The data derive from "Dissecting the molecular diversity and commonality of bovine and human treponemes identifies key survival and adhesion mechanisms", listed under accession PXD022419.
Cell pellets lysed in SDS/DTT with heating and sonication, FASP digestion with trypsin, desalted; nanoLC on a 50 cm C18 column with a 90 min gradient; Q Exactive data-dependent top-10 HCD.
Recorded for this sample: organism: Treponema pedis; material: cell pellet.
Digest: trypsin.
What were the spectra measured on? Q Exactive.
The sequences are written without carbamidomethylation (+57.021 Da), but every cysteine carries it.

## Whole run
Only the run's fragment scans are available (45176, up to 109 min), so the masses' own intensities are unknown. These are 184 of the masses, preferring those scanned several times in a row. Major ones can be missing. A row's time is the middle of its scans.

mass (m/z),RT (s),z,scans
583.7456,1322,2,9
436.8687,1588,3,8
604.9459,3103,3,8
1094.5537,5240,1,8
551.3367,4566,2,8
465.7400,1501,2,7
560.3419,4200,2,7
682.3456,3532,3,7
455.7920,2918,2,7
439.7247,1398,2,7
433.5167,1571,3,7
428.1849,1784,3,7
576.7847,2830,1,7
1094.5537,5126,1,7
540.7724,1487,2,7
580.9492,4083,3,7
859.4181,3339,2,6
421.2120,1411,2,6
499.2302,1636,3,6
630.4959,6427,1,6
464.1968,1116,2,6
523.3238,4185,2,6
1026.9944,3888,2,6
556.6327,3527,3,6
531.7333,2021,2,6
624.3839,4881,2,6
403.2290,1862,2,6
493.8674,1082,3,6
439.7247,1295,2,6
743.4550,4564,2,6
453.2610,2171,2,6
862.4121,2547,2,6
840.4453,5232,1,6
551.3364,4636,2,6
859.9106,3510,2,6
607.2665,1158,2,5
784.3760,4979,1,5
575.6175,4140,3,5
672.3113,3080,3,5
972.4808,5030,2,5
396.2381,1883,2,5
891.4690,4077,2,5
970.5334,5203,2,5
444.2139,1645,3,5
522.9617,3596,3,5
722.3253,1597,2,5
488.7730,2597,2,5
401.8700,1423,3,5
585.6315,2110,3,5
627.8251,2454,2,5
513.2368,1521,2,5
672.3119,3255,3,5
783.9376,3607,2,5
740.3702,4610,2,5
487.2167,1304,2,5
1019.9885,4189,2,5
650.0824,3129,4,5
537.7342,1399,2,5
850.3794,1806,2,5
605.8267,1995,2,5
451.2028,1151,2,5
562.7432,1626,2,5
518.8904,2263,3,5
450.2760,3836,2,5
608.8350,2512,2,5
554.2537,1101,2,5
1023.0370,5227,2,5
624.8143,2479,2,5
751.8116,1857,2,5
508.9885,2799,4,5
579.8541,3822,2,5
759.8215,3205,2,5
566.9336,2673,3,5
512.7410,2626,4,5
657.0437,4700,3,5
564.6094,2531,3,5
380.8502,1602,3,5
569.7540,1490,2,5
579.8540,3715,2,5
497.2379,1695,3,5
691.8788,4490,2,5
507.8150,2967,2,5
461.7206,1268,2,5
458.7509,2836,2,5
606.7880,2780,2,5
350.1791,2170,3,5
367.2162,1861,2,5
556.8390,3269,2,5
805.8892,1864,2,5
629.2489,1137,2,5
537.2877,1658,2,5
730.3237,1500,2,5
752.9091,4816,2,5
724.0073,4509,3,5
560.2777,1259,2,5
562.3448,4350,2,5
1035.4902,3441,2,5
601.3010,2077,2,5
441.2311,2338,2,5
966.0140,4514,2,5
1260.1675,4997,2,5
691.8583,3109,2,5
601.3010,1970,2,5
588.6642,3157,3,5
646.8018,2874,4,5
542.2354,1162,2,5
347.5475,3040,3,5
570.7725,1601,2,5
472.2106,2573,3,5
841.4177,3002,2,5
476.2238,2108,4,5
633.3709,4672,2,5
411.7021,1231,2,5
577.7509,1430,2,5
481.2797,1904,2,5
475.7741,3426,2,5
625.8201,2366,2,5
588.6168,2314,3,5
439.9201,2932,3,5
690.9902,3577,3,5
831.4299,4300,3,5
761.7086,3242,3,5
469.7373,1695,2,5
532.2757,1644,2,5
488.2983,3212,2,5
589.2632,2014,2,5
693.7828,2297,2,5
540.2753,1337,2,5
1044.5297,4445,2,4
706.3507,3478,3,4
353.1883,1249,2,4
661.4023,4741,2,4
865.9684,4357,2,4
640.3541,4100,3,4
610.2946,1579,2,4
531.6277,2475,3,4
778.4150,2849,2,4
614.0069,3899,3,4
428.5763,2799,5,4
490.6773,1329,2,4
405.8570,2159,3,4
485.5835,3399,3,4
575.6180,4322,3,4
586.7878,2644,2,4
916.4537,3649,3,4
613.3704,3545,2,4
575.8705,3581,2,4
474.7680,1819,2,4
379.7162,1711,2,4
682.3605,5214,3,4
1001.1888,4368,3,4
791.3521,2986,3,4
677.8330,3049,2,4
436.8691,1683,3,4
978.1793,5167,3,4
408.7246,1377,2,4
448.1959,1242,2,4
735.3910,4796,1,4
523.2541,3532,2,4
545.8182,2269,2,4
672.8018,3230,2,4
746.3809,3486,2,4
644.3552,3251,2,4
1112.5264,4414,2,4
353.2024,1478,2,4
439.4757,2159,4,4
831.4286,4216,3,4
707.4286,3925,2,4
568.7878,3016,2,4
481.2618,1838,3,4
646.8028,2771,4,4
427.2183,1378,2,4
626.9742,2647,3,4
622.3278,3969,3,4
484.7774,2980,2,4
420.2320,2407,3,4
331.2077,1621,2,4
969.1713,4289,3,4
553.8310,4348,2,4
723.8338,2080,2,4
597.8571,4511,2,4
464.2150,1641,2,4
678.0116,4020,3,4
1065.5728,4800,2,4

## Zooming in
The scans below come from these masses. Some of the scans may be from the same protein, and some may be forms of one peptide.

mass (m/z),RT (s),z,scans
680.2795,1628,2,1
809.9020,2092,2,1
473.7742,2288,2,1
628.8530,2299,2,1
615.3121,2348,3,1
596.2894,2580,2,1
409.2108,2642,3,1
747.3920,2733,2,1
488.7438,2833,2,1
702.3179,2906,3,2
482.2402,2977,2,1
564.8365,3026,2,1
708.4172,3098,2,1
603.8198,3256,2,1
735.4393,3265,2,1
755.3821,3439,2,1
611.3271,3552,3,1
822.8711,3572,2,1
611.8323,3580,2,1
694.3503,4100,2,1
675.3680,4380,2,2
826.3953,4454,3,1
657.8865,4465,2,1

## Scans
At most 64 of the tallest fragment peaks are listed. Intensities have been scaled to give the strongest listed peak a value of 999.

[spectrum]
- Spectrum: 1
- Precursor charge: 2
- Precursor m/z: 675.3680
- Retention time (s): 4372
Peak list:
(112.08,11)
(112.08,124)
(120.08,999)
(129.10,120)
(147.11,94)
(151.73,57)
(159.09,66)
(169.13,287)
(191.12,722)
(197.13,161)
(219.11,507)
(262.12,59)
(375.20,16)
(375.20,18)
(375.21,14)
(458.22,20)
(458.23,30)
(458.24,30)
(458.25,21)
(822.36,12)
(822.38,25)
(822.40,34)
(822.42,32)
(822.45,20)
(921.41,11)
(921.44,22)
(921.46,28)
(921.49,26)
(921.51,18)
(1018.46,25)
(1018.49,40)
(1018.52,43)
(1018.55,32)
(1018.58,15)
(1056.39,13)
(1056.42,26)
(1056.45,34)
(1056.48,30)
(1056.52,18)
Candidate peptides:
#1 AFLPVFNLWDK (99%)
Fragment assignments:
m/z 147.11: y1 +K
m/z 822.42: y6
m/z 921.49: y7 +V
m/z 1018.52: y8 +P
m/z 219.11: b2 +AF
m/z 129.10: y1-H2O
m/z 191.12: a2
m/z 169.13: int(PV-CO)
m/z 197.13: int(PV)
m/z 262.12: int(FN)
m/z 375.20: int(FNL)
m/z 458.24: int(PVFN)
m/z 120.08: immonium F
m/z 159.09: immonium W

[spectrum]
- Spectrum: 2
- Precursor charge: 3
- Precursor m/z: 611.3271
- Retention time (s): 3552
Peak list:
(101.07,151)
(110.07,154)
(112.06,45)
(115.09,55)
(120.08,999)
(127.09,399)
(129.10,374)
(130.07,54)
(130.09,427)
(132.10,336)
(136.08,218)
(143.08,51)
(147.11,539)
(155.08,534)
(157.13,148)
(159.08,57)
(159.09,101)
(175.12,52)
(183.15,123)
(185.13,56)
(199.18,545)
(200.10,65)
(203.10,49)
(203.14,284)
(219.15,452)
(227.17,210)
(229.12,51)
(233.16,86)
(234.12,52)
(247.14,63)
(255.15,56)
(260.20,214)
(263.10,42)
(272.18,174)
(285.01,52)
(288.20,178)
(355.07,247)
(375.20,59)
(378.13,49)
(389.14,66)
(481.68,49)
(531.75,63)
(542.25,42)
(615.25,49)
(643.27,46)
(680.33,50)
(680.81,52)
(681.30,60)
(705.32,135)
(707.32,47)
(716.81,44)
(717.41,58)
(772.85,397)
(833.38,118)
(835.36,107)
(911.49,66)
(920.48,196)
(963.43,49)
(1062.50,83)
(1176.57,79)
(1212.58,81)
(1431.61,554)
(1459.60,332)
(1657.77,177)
Candidate peptides:
#1 LIFVFDDAGHSLEQLK (90%)
Fragment assignments:
m/z 147.11: y1 +K
m/z 260.20: y2 +L
m/z 717.41: y6
m/z 911.49: y8 +GH
m/z 1212.58: y11 +DDA
m/z 680.33: y12++ +F
m/z 227.17: b2 +LI
m/z 129.10: y1-H2O
m/z 130.09: y1-NH3
m/z 199.18: a2
m/z 378.13: int(FDD)
m/z 101.07: immonium Q
m/z 110.07: immonium H
m/z 120.08: immonium F

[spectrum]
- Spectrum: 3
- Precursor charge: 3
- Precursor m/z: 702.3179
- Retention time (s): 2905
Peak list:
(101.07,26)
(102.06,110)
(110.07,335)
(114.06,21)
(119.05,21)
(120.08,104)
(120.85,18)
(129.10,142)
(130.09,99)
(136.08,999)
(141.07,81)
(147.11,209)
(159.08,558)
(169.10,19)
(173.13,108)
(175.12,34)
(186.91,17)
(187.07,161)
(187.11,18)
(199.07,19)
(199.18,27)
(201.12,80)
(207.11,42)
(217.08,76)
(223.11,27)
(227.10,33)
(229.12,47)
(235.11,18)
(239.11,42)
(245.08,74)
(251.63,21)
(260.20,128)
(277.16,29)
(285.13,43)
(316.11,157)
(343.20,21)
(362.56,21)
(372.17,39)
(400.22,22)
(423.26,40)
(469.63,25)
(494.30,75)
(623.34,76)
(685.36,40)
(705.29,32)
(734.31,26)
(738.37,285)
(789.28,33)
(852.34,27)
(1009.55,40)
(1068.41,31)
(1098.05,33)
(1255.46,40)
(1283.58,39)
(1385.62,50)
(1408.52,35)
Candidate peptides:
#1 DAYSFHTSEESLDEAYLK (90%)
Fragment assignments:
m/z 147.11: y1 +K
m/z 260.20: y2 +L
m/z 423.26: y3 +Y
m/z 494.30: y4 +A
m/z 623.34: y5 +E
m/z 738.37: y6 +D
m/z 187.07: b2 +DA
m/z 129.10: y1-H2O
m/z 130.09: y1-NH3
m/z 159.08: a2
m/z 173.13: int(SL-CO)
m/z 199.07: int(SE-H2O)
m/z 201.12: int(SL)
m/z 207.11: int(AY-CO)
m/z 217.08: int(SE)
m/z 229.12: int(LD)
m/z 235.11: int(AY)
m/z 239.11: int(HT)
m/z 245.08: int(DE)
m/z 277.16: int(YL)
m/z 285.13: int(FH)
m/z 316.11: int(DEA)
m/z 372.17: int(SFH)
m/z 102.06: immonium E
m/z 110.07: immonium H
m/z 120.08: immonium F
m/z 136.08: immonium Y

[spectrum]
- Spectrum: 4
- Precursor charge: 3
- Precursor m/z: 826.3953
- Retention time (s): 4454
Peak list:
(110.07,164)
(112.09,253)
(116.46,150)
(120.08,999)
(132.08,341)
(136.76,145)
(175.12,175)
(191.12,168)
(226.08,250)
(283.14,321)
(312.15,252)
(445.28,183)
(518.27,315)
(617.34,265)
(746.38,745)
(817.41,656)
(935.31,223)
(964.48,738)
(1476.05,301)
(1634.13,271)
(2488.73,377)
Candidate peptides:
#1 NQNESFVHDIESIFAEVGQSAR (90%)
Fragment assignments:
m/z 175.12: y1 +R
m/z 518.27: y5
m/z 617.34: y6 +V
m/z 746.38: y7 +E
m/z 817.41: y8 +A
m/z 964.48: y9 +F
m/z 226.08: b2-NH3
m/z 110.07: immonium H
m/z 120.08: immonium F

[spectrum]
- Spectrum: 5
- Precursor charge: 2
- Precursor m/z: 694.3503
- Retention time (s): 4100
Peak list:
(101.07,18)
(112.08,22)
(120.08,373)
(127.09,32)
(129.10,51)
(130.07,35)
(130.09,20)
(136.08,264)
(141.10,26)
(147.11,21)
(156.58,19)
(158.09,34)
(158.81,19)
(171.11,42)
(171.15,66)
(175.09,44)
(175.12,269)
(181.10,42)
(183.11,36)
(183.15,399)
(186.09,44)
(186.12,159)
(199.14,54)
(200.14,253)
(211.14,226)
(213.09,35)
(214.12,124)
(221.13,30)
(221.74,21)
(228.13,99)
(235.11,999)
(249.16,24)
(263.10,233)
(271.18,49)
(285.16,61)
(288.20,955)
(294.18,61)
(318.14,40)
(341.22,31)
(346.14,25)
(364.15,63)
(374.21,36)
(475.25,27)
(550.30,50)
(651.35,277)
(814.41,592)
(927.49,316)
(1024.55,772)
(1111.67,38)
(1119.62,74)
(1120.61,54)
Candidate peptides:
#1 DFTPLYTFDLR (99%)
Fragment assignments:
m/z 175.12: y1 +R
m/z 288.20: y2 +L
m/z 550.30: y4 +FD
m/z 651.35: y5 +T
m/z 814.41: y6 +Y
m/z 927.49: y7 +L
m/z 1024.55: y8 +P
m/z 263.10: b2 +DF
m/z 364.15: b3 +T
m/z 158.09: y1-NH3
m/z 271.18: y2-NH3
m/z 346.14: b3-H2O
m/z 235.11: a2
m/z 183.15: int(PL-CO)
m/z 211.14: int(PL)
m/z 374.21: int(PLY)
m/z 475.25: int(TPLY)
m/z 120.08: immonium F
m/z 136.08: immonium Y

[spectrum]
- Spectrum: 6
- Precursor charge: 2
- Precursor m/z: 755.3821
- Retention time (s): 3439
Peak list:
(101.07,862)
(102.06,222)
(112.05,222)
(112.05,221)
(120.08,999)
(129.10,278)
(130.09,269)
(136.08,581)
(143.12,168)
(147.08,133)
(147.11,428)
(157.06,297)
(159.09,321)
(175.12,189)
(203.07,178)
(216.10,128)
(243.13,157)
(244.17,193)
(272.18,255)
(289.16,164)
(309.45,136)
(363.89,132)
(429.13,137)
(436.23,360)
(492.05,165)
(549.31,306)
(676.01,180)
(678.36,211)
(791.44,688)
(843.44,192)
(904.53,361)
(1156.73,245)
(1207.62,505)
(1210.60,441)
Candidate peptides:
#1 SSQSSEIIELFGGR (99%)
Fragment assignments:
m/z 175.12: y1 +R
m/z 289.16: y3 +GG
m/z 436.23: y4 +F
m/z 549.31: y5 +L
m/z 678.36: y6 +E
m/z 791.44: y7 +I
m/z 904.53: y8 +I
m/z 1207.62: y11 +SSE
m/z 157.06: b2-H2O
m/z 147.08: a2
m/z 216.10: int(SQ)
m/z 243.13: int(EI)
m/z 101.07: immonium Q
m/z 102.06: immonium E
m/z 120.08: immonium F

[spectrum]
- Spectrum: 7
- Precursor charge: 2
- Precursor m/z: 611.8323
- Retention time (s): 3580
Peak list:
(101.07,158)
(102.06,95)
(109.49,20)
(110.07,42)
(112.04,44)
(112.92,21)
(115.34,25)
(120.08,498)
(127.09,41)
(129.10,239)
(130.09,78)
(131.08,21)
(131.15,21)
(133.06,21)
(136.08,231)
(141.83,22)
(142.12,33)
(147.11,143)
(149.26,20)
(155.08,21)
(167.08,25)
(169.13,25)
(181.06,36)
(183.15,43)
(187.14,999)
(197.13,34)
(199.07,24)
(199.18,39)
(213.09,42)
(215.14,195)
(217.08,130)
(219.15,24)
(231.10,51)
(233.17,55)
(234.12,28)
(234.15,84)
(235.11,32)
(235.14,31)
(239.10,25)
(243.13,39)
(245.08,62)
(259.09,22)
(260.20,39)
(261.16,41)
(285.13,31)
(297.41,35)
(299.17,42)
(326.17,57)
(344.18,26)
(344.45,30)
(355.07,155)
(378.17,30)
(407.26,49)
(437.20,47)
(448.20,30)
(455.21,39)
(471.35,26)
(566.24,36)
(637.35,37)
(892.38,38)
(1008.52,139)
Candidate peptides:
#1 TIEELTEFLK (99%)
Fragment assignments:
m/z 147.11: y1 +K
m/z 260.20: y2 +L
m/z 407.26: y3 +F
m/z 637.35: y5 +TE
m/z 1008.52: y8 +EEL
m/z 215.14: b2 +TI
m/z 344.18: b3 +E
m/z 129.10: y1-H2O
m/z 130.09: y1-NH3
m/z 197.13: b2-H2O
m/z 326.17: b3-H2O
m/z 455.21: b4-H2O
m/z 187.14: a2
m/z 213.09: int(TE-H2O)
m/z 231.10: int(TE)
m/z 233.17: int(FL-CO)
m/z 243.13: int(IE)
m/z 259.09: int(EE)
m/z 261.16: int(FL)
m/z 378.17: int(TEF)
m/z 102.06: immonium E
m/z 120.08: immonium F

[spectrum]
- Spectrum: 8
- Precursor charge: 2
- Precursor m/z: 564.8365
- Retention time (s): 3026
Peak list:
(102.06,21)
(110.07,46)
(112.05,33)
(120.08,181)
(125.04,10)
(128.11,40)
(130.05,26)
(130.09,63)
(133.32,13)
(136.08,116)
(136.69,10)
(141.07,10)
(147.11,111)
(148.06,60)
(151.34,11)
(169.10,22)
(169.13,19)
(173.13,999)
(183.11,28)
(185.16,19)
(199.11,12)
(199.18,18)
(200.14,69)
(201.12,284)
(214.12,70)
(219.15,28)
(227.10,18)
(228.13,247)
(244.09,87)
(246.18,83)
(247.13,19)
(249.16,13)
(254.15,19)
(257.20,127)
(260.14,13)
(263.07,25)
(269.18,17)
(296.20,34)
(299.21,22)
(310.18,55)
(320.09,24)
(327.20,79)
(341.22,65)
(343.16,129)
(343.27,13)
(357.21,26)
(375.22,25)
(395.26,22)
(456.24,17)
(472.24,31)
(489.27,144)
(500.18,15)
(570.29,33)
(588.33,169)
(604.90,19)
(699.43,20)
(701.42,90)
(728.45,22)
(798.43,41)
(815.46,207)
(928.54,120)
Candidate peptides:
#1 SIINLVNEVK (99%)
Fragment assignments:
m/z 147.11: y1 +K
m/z 246.18: y2 +V
m/z 375.22: y3 +E
m/z 489.27: y4 +N
m/z 588.33: y5 +V
m/z 701.42: y6 +L
m/z 815.46: y7 +N
m/z 928.54: y8 +I
m/z 201.12: b2 +SI
m/z 130.09: y1-NH3
m/z 357.21: y3-H2O
m/z 472.24: y4-NH3
m/z 798.43: y7-NH3
m/z 183.11: b2-H2O
m/z 296.20: b3-H2O
m/z 173.13: a2
m/z 200.14: int(IN-CO)
m/z 214.12: int(VN)
m/z 228.13: int(IN)
m/z 244.09: int(NE)
m/z 327.20: int(NLV)
m/z 341.22: int(IIN)
m/z 343.16: int(VNE)
m/z 456.24: int(LVNE)
m/z 102.06: immonium E

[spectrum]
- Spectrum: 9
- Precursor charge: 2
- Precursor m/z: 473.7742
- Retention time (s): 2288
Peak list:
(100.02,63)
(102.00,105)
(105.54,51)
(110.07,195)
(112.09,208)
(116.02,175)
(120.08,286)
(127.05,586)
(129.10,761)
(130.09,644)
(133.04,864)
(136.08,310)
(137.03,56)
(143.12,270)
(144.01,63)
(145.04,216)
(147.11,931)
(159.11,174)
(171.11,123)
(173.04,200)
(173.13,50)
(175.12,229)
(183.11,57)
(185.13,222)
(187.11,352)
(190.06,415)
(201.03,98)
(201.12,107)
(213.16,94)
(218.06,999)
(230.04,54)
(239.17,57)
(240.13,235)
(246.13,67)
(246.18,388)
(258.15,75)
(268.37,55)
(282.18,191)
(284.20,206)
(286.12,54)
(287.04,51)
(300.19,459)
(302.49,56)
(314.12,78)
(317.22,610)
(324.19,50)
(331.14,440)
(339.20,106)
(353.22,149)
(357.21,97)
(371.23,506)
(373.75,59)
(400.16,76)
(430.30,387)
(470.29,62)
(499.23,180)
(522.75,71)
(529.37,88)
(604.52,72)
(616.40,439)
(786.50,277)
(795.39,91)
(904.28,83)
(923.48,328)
Candidate peptides:
#1 CGLSVIAVK (99%)
Fragment assignments:
m/z 147.11: y1 +K
m/z 246.18: y2 +V
m/z 317.22: y3 +A
m/z 430.30: y4 +I
m/z 529.37: y5 +V
m/z 616.40: y6 +S
m/z 218.06: b2 +CG
m/z 331.14: b3 +L
m/z 129.10: y1-H2O
m/z 130.09: y1-NH3
m/z 300.19: y3-NH3
m/z 400.16: b4-H2O
m/z 499.23: b5-H2O
m/z 133.04: a1
m/z 190.06: a2
m/z 143.12: int(GL-CO)
m/z 159.11: int(SV-CO)
m/z 171.11: int(GL)
m/z 173.13: int(LS-CO)
m/z 183.11: int(LS-H2O)
m/z 185.13: int(IA)
m/z 187.11: int(SV)
m/z 201.12: int(LS)
m/z 213.16: int(VI)
m/z 240.13: int(GLS-H2O)
m/z 258.15: int(GLS)
m/z 284.20: int(VIA)
m/z 357.21: int(GLSV)
m/z 371.23: int(SVIA)

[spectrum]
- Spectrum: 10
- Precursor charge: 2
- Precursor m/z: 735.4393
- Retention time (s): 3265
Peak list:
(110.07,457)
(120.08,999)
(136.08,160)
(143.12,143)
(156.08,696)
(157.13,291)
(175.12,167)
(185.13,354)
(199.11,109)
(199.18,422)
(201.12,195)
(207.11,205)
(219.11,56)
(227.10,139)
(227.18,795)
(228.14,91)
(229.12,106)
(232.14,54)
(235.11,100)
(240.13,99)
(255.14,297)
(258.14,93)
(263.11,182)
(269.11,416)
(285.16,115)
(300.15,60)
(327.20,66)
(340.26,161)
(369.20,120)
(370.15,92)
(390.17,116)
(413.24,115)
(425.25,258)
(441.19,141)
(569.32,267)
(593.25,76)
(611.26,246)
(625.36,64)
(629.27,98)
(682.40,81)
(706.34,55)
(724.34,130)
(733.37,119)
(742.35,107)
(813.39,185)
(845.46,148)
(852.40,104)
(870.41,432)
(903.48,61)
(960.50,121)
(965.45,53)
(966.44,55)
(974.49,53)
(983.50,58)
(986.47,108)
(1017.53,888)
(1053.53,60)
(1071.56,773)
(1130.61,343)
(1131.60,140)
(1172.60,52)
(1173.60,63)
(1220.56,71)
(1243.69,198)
Candidate peptides:
#1 IIIIGGGITGSELAR (99%)
Fragment assignments:
m/z 175.12: y1 +R
m/z 733.37: y7
m/z 903.48: y9 +GI
m/z 960.50: y10 +G
m/z 1017.53: y11 +G
m/z 1130.61: y12 +I
m/z 1243.69: y13 +I
m/z 227.18: b2 +II
m/z 340.26: b3 +I
m/z 199.18: a2
m/z 228.14: int(IGG)
m/z 285.16: int(IGGG)
Further peaks fit a co-eluting peptide: LAIDIQNNFTPEYITVHGR, 3+, precursor 734.39. Ions: b2 185.13, y2 232.14, y3 369.20, b4 413.24, y6 682.40, y7 845.46, y9 1071.56, y10 1172.60

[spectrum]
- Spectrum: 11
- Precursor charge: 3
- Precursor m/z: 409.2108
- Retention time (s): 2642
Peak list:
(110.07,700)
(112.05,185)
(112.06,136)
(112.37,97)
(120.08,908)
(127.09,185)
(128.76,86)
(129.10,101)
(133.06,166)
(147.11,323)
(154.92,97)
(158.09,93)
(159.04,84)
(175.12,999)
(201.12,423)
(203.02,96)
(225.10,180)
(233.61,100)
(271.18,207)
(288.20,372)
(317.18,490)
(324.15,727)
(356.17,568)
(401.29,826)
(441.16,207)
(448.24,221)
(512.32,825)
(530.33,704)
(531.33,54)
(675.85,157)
Candidate peptides:
#1 WHSMGPELLR (99%)
Fragment assignments:
m/z 175.12: y1 +R
m/z 288.20: y2 +L
m/z 401.29: y3 +L
m/z 530.33: y4 +E
m/z 324.15: b2 +WH
m/z 158.09: y1-NH3
m/z 271.18: y2-NH3
m/z 512.32: y4-H2O
m/z 225.10: int(HS)
m/z 110.07: immonium H

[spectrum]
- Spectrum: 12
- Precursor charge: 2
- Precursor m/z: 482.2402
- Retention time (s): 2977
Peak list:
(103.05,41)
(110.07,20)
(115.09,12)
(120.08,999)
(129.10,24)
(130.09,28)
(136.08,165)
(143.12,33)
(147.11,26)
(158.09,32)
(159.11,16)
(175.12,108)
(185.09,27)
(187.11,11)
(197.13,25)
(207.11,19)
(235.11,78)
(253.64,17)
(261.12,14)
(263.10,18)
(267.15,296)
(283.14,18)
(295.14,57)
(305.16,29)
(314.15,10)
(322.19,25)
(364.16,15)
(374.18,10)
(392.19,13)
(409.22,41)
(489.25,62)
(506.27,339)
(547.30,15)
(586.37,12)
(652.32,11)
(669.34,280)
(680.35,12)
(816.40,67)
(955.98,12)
Candidate peptides:
#1 FFYPSFR (99%)
Fragment assignments:
m/z 175.12: y1 +R
m/z 322.19: y2 +F
m/z 409.22: y3 +S
m/z 506.27: y4 +P
m/z 253.64: y4++
m/z 669.34: y5 +Y
m/z 816.40: y6 +F
m/z 295.14: b2 +FF
m/z 158.09: y1-NH3
m/z 305.16: y2-NH3
m/z 392.19: y3-NH3
m/z 489.25: y4-NH3
m/z 267.15: a2
m/z 185.09: int(PS)
m/z 207.11: int(SF-CO)
m/z 235.11: int(SF)
m/z 261.12: int(YP)
m/z 120.08: immonium F
m/z 136.08: immonium Y

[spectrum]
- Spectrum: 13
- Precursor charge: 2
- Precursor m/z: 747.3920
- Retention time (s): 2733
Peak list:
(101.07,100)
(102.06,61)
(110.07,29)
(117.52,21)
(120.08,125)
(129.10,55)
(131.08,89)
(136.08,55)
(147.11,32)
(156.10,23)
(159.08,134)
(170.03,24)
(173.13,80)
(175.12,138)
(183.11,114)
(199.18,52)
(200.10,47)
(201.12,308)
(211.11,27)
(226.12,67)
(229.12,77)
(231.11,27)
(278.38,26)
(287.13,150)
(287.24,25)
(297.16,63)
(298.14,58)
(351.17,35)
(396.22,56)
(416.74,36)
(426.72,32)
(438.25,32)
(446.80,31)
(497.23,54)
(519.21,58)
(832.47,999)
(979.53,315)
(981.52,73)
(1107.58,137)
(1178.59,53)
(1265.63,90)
Candidate peptides:
#1 EVSAQFPQAVVYR (90%)
Fragment assignments:
m/z 175.12: y1 +R
m/z 832.47: y7
m/z 416.74: y7++
m/z 979.53: y8 +F
m/z 1107.58: y9 +Q
m/z 229.12: b2 +EV
m/z 211.11: b2-H2O
m/z 298.14: b3-H2O
m/z 102.06: a1
m/z 201.12: a2
m/z 131.08: int(SA-CO)
m/z 159.08: int(SA)
m/z 200.10: int(AQ)
m/z 226.12: int(PQ)
m/z 287.13: int(SAQ)
m/z 297.16: int(PQA)
m/z 396.22: int(PQAV)
m/z 101.07: immonium Q
m/z 120.08: immonium F
m/z 136.08: immonium Y

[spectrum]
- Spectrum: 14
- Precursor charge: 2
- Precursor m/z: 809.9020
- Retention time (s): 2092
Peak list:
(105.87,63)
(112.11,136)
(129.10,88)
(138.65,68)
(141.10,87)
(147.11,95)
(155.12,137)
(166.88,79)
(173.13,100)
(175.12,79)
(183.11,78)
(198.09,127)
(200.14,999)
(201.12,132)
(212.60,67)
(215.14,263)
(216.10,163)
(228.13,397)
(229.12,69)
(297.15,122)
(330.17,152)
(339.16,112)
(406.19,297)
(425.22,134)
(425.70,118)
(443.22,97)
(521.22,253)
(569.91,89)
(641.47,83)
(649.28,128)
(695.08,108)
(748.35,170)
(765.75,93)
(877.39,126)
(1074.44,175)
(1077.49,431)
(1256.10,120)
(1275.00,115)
Candidate peptides:
#1 NINTVTVEVQDGSDK (99%)
Fragment assignments:
m/z 147.11: y1 +K
m/z 406.19: y4 +GSD
m/z 521.22: y5 +D
m/z 649.28: y6 +Q
m/z 748.35: y7 +V
m/z 877.39: y8 +E
m/z 228.13: b2 +NI
m/z 443.22: b4 +NT
m/z 129.10: y1-H2O
m/z 425.22: b4-H2O
m/z 200.14: a2
m/z 173.13: int(TV-CO)
m/z 183.11: int(TV-H2O)
m/z 198.09: int(NT-H2O)
m/z 201.12: int(TV)
m/z 216.10: int(NT)
m/z 229.12: int(VE)
m/z 330.17: int(TVE)

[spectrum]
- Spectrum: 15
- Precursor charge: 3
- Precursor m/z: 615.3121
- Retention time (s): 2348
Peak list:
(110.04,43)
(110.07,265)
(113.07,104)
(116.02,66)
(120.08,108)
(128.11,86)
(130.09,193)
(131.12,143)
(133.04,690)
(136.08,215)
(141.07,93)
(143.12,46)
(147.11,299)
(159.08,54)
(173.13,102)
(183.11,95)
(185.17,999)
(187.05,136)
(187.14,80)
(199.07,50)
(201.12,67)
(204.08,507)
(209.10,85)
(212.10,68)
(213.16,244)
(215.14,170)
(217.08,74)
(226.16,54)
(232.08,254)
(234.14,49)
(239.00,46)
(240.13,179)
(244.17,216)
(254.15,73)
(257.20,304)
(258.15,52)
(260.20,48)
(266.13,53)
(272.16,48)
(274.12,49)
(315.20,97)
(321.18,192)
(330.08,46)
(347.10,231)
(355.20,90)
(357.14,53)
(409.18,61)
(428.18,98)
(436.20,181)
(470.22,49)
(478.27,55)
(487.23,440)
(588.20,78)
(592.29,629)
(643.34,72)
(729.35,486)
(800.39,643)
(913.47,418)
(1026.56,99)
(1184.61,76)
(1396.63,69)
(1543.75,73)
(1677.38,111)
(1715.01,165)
Candidate peptides:
#1 VLCADTGTIIAHGVDSSK (99%)
Fragment assignments:
m/z 147.11: y1 +K
m/z 234.14: y2 +S
m/z 321.18: y3 +S
m/z 436.20: y4 +D
m/z 592.29: y6 +GV
m/z 729.35: y7 +H
m/z 800.39: y8 +A
m/z 913.47: y9 +I
m/z 1026.56: y10 +I
m/z 643.34: y13++ +TGT
m/z 213.16: b2 +VL
m/z 130.09: y1-NH3
m/z 185.17: a2
m/z 141.07: int(TG-H2O)
m/z 159.08: int(TG)
m/z 187.14: int(TI-CO)
m/z 199.07: int(DT-H2O)
m/z 204.08: int(CA-CO)
m/z 209.10: int(AH)
m/z 215.14: int(TI)
m/z 217.08: int(DT)
m/z 232.08: int(CA)
m/z 254.15: int(GTI-H2O)
m/z 266.13: int(AHG)
m/z 272.16: int(GTI)
m/z 274.12: int(LC)
m/z 347.10: int(CAD)
m/z 409.18: int(HGVD)
m/z 110.07: immonium H
m/z 133.04: immonium C(cam)

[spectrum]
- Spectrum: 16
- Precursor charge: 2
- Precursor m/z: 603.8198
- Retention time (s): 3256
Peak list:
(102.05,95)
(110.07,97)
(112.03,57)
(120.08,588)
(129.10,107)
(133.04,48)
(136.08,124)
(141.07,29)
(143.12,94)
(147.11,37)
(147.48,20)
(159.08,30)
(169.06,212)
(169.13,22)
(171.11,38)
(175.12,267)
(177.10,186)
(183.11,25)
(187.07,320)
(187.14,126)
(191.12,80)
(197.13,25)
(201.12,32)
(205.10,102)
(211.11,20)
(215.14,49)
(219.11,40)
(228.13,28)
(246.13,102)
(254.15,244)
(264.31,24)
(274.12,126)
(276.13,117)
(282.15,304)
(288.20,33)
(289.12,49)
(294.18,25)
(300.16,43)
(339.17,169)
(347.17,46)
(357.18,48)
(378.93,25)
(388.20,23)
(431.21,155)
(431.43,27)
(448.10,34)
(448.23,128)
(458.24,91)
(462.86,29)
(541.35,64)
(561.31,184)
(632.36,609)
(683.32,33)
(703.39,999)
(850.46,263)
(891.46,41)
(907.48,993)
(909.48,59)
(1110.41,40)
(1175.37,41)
Candidate peptides:
#1 EGIGFAAICIR (99%)
Fragment assignments:
m/z 175.12: y1 +R
m/z 288.20: y2 +I
m/z 448.23: y3 +C
m/z 561.31: y4 +I
m/z 632.36: y5 +A
m/z 703.39: y6 +A
m/z 850.46: y7 +F
m/z 907.48: y8 +G
m/z 187.07: b2 +EG
m/z 300.16: b3 +I
m/z 357.18: b4 +G
m/z 431.21: y3-NH3
m/z 169.06: b2-H2O
m/z 282.15: b3-H2O
m/z 339.17: b4-H2O
m/z 102.05: a1
m/z 159.08: a2
m/z 143.12: int(GI-CO)
m/z 171.11: int(GI)
m/z 177.10: int(GF-CO)
m/z 191.12: int(FA-CO)
m/z 205.10: int(GF)
m/z 219.11: int(FA)
m/z 228.13: int(GIG)
m/z 246.13: int(IC-CO)
m/z 274.12: int(IC)
m/z 276.13: int(GFA)
m/z 347.17: int(GFAA)
m/z 120.08: immonium F
m/z 133.04: immonium C(cam)

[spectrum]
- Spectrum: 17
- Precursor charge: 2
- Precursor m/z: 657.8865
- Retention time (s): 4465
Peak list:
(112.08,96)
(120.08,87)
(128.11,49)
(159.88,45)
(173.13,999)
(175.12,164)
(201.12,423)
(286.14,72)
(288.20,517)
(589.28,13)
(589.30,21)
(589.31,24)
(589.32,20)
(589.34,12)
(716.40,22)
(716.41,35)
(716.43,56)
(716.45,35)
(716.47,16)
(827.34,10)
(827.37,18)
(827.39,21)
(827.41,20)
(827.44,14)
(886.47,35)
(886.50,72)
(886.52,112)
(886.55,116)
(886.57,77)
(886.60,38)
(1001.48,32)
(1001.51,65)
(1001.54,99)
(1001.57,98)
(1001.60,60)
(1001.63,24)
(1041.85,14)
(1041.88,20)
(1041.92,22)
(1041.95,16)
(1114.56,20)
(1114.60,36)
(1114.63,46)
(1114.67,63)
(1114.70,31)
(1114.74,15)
Candidate peptides:
#1 SILDGLSILDIR (99%)
Fragment assignments:
m/z 175.12: y1 +R
m/z 288.20: y2 +I
m/z 716.43: y6
m/z 886.55: y8 +GL
m/z 1001.57: y9 +D
m/z 201.12: b2 +SI
m/z 173.13: a2
m/z 286.14: int(LDG)

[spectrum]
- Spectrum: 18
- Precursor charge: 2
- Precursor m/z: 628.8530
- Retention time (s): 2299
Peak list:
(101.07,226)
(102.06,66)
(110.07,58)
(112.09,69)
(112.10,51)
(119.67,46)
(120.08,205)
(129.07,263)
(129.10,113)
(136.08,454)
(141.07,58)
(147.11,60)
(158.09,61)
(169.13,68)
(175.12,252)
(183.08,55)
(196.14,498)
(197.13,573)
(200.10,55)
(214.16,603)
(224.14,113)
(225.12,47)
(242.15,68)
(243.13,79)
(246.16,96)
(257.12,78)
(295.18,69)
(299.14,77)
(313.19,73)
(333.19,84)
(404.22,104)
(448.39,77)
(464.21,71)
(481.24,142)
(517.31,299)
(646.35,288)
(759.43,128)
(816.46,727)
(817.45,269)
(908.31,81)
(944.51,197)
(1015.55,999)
Candidate peptides:
#1 QIAQGLEIASAR (99%)
Fragment assignments:
m/z 175.12: y1 +R
m/z 246.16: y2 +A
m/z 333.19: y3 +S
m/z 404.22: y4 +A
m/z 517.31: y5 +I
m/z 646.35: y6 +E
m/z 759.43: y7 +L
m/z 816.46: y8 +G
m/z 944.51: y9 +Q
m/z 1015.55: y10 +A
m/z 242.15: b2 +QI
m/z 313.19: b3 +A
m/z 158.09: y1-NH3
m/z 224.14: b2-H2O
m/z 225.12: b2-NH3
m/z 295.18: b3-H2O
m/z 481.24: b5-NH3
m/z 101.07: a1
m/z 214.16: a2
m/z 200.10: int(AQ)
m/z 243.13: int(LE)
m/z 257.12: int(AQG)
m/z 102.06: immonium E

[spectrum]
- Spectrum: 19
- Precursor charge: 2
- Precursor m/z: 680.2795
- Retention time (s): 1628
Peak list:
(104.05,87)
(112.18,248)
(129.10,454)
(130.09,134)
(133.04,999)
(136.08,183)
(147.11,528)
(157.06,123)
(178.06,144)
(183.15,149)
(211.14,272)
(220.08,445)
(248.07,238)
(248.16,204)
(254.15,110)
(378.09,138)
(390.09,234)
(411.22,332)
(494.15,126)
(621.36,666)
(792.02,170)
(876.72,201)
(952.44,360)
Candidate peptides:
#1 CSCCGNPLYTK (99%)
Fragment assignments:
m/z 147.11: y1 +K
m/z 248.16: y2 +T
m/z 411.22: y3 +Y
m/z 621.36: y5 +PL
m/z 248.07: b2 +CS
m/z 129.10: y1-H2O
m/z 130.09: y1-NH3
m/z 390.09: b3-H2O
m/z 133.04: a1
m/z 220.08: a2
m/z 183.15: int(PL-CO)
m/z 211.14: int(PL)
m/z 378.09: int(CCG)
m/z 136.08: immonium Y

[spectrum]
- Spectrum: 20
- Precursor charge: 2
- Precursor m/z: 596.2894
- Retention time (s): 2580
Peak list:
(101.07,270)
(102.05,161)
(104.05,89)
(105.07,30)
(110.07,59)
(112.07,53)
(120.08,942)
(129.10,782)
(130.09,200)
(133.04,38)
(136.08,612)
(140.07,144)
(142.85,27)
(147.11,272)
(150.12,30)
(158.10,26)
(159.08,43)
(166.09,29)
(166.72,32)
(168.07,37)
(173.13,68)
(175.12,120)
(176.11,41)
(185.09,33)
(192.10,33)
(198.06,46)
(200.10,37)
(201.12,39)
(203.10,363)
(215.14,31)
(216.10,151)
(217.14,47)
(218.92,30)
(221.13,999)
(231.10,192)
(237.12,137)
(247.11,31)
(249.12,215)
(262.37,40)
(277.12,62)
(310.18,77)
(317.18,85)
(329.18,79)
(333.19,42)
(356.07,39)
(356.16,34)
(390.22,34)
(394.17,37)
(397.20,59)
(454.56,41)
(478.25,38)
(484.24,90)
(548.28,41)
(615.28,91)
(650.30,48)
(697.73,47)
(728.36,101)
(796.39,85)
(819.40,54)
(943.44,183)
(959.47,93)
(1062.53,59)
Candidate peptides:
#1 TEYTFASGWK isolated at M+2 (60%)
Fragment assignments:
m/z 147.11: y1 +K
m/z 333.19: y2 +W
m/z 390.22: y3 +G
m/z 548.28: y5 +AS
m/z 796.39: y7 +TF
m/z 959.47: y8 +Y
m/z 231.10: b2 +TE
m/z 129.10: y1-H2O
m/z 130.09: y1-NH3
m/z 203.10: a2
m/z 216.10: int(ASG)
m/z 102.05: immonium E
m/z 120.08: immonium F
m/z 136.08: immonium Y

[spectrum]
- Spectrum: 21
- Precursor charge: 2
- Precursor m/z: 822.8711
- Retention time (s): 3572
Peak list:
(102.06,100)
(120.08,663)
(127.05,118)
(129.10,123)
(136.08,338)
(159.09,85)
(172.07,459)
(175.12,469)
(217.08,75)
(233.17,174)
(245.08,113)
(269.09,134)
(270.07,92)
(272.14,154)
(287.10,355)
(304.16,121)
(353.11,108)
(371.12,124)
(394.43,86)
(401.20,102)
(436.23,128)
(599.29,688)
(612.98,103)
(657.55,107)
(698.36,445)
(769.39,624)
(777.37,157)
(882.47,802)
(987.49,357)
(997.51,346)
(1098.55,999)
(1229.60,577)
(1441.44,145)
Candidate peptides:
#1 GNDEMTDLAVYFNR (99%)
Fragment assignments:
m/z 175.12: y1 +R
m/z 436.23: y3 +FN
m/z 599.29: y4 +Y
m/z 698.36: y5 +V
m/z 769.39: y6 +A
m/z 882.47: y7 +L
m/z 997.51: y8 +D
m/z 1098.55: y9 +T
m/z 1229.60: y10 +M
m/z 172.07: b2 +GN
m/z 287.10: b3 +D
m/z 272.14: y2-NH3
m/z 269.09: b3-H2O
m/z 270.07: b3-NH3
m/z 217.08: int(TD)
m/z 245.08: int(DE)
m/z 401.20: int(TDLA)
m/z 102.06: immonium E
m/z 120.08: immonium F
m/z 136.08: immonium Y

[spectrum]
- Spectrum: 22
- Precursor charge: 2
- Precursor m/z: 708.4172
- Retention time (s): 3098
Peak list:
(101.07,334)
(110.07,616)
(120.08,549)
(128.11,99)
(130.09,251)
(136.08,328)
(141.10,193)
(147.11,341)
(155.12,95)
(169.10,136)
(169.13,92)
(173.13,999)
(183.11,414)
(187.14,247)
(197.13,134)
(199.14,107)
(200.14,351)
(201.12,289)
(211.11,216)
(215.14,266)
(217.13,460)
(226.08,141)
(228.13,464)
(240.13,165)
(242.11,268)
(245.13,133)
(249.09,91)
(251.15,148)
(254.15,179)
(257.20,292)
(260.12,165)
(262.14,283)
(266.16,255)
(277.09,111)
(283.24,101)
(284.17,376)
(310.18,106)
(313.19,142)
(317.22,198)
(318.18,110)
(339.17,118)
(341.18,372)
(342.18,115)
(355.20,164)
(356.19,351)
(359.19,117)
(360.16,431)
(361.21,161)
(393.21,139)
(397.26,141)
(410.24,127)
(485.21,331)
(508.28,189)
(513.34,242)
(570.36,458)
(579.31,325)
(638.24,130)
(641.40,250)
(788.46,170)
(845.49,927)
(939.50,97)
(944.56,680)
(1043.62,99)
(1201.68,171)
Candidate peptides:
#1 ITGTVVGFAGPVGLK (99%)
Fragment assignments:
m/z 147.11: y1 +K
m/z 317.22: y3 +GL
m/z 513.34: y5 +PV
m/z 570.36: y6 +G
m/z 641.40: y7 +A
m/z 788.46: y8 +F
m/z 845.49: y9 +G
m/z 944.56: y10 +V
m/z 1043.62: y11 +V
m/z 1201.68: y13 +GT
m/z 215.14: b2 +IT
m/z 130.09: y1-NH3
m/z 197.13: b2-H2O
m/z 254.15: b3-H2O
m/z 355.20: b4-H2O
m/z 187.14: a2
m/z 242.11: int(TGT-H2O)
m/z 260.12: int(TGT)
m/z 359.19: int(TGTV)
m/z 120.08: immonium F
Further peaks fit a co-eluting peptide: TVM(ox)ENFVAFVDK, 2+, precursor 708.35. Ions: b2 201.12, y2 262.14, y3 361.21, y4 508.28, y5 579.31, y8 939.50

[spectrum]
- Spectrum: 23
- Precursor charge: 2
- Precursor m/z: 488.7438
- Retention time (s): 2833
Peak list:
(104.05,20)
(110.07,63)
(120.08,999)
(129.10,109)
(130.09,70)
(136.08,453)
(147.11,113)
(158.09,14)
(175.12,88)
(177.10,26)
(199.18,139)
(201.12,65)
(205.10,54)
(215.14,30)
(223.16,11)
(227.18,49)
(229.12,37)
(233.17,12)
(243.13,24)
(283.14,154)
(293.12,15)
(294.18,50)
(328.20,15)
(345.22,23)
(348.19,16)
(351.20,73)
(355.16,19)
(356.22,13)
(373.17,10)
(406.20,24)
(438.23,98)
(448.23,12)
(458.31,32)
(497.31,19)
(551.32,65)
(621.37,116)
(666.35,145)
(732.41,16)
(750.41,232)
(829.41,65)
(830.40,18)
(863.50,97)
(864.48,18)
Candidate peptides:
#1 FYDLSGFK (99%)
Fragment assignments:
m/z 147.11: y1 +K
m/z 294.18: y2 +F
m/z 351.20: y3 +G
m/z 438.23: y4 +S
m/z 551.32: y5 +L
m/z 666.35: y6 +D
m/z 829.41: y7 +Y
m/z 129.10: y1-H2O
m/z 130.09: y1-NH3
m/z 283.14: a2
m/z 177.10: int(GF-CO)
m/z 201.12: int(LS)
m/z 205.10: int(GF)
m/z 229.12: int(DL)
m/z 373.17: int(DLSG)
m/z 120.08: immonium F
m/z 136.08: immonium Y
Further peaks fit a co-eluting peptide: IIEYLAVR, 2+, precursor 488.80. Ions: y1 175.12, b2 227.18, y3 345.22, b3 356.22, y4 458.31, y5 621.37, y6 750.41, y7 863.50

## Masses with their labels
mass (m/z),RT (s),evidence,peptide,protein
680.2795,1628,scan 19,CSCCGNPLYTK,proS
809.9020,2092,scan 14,NINTVTVEVQDGSDK,dmcB
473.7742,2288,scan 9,CGLSVIAVK,proS
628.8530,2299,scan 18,QIAQGLEIASAR,Divergent polysaccharide deacetylase (S6A3I8)
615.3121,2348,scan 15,VLCADTGTIIAHGVDSSK,dmcB
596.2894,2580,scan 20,TEYTFASGWK isolated at M+2 (uncertain),"Outer membrane protein beta-barrel domain-containing protein (S6A2T7), if the peptide is right"
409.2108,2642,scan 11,WHSMGPELLR,proS
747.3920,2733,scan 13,EVSAQFPQAVVYR,trkA
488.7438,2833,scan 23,FYDLSGFK,trkA
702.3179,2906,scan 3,DAYSFHTSEESLDEAYLK,proS
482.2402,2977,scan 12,FFYPSFR,Outer membrane protein beta-barrel domain-containing protein (S6A2T7)
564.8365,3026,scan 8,SIINLVNEVK,dmcB
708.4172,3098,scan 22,ITGTVVGFAGPVGLK,proS
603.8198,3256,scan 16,EGIGFAAICIR,proS
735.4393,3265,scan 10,IIIIGGGITGSELAR,trkA
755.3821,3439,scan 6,SSQSSEIIELFGGR,trkA
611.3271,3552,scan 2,LIFVFDDAGHSLEQLK,Divergent polysaccharide deacetylase (S6A3I8)
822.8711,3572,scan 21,GNDEMTDLAVYFNR,dmcB
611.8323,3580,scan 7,TIEELTEFLK,proS
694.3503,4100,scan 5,DFTPLYTFDLR,proS
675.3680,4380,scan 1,AFLPVFNLWDK,Outer membrane protein beta-barrel domain-containing protein (S6A2T7)
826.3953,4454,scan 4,NQNESFVHDIESIFAEVGQSAR,dmcB
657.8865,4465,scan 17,SILDGLSILDIR,trkA

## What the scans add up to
- Scans 1 and 12: 2 peptides of Outer membrane protein beta-barrel domain-containing protein (TPE_0460, S6A2T7, Treponema pedis). These scans cover residues 213-219 and 238-248 of its 271 residues. Scan 20 may belong here too.
- Scans 2 and 18: 2 peptides of Divergent polysaccharide deacetylase (TPE_1100, S6A3I8, Treponema pedis). These scans cover residues 196-211 and 361-372 of its 415 residues.
- Scans 3, 5, 7, 9, 11, 16, 19 and 22: 8 peptides of Proline--tRNA ligase (proS, S5ZW63, Treponema pedis). These scans cover residues 67-76, 140-157, 169-177, 243-252, 278-288, 318-332, 367-377 and 385-395 of its 561 residues.
- Scans 4, 8, 14, 15 and 21: 5 peptides of Methyl-accepting chemotaxis protein DmcB (dmcB, S5ZLD7, Treponema pedis). These scans cover residues 65-86, 243-260, 388-401, 664-678 and 731-740 of its 744 residues.
- Scans 6, 10, 13, 17 and 23: 5 peptides of Trk system potassium uptake protein TrkA (trkA, S6A7X0, Treponema pedis). These scans cover residues 3-17, 163-174, 219-226, 285-297 and 453-466 of its 466 residues.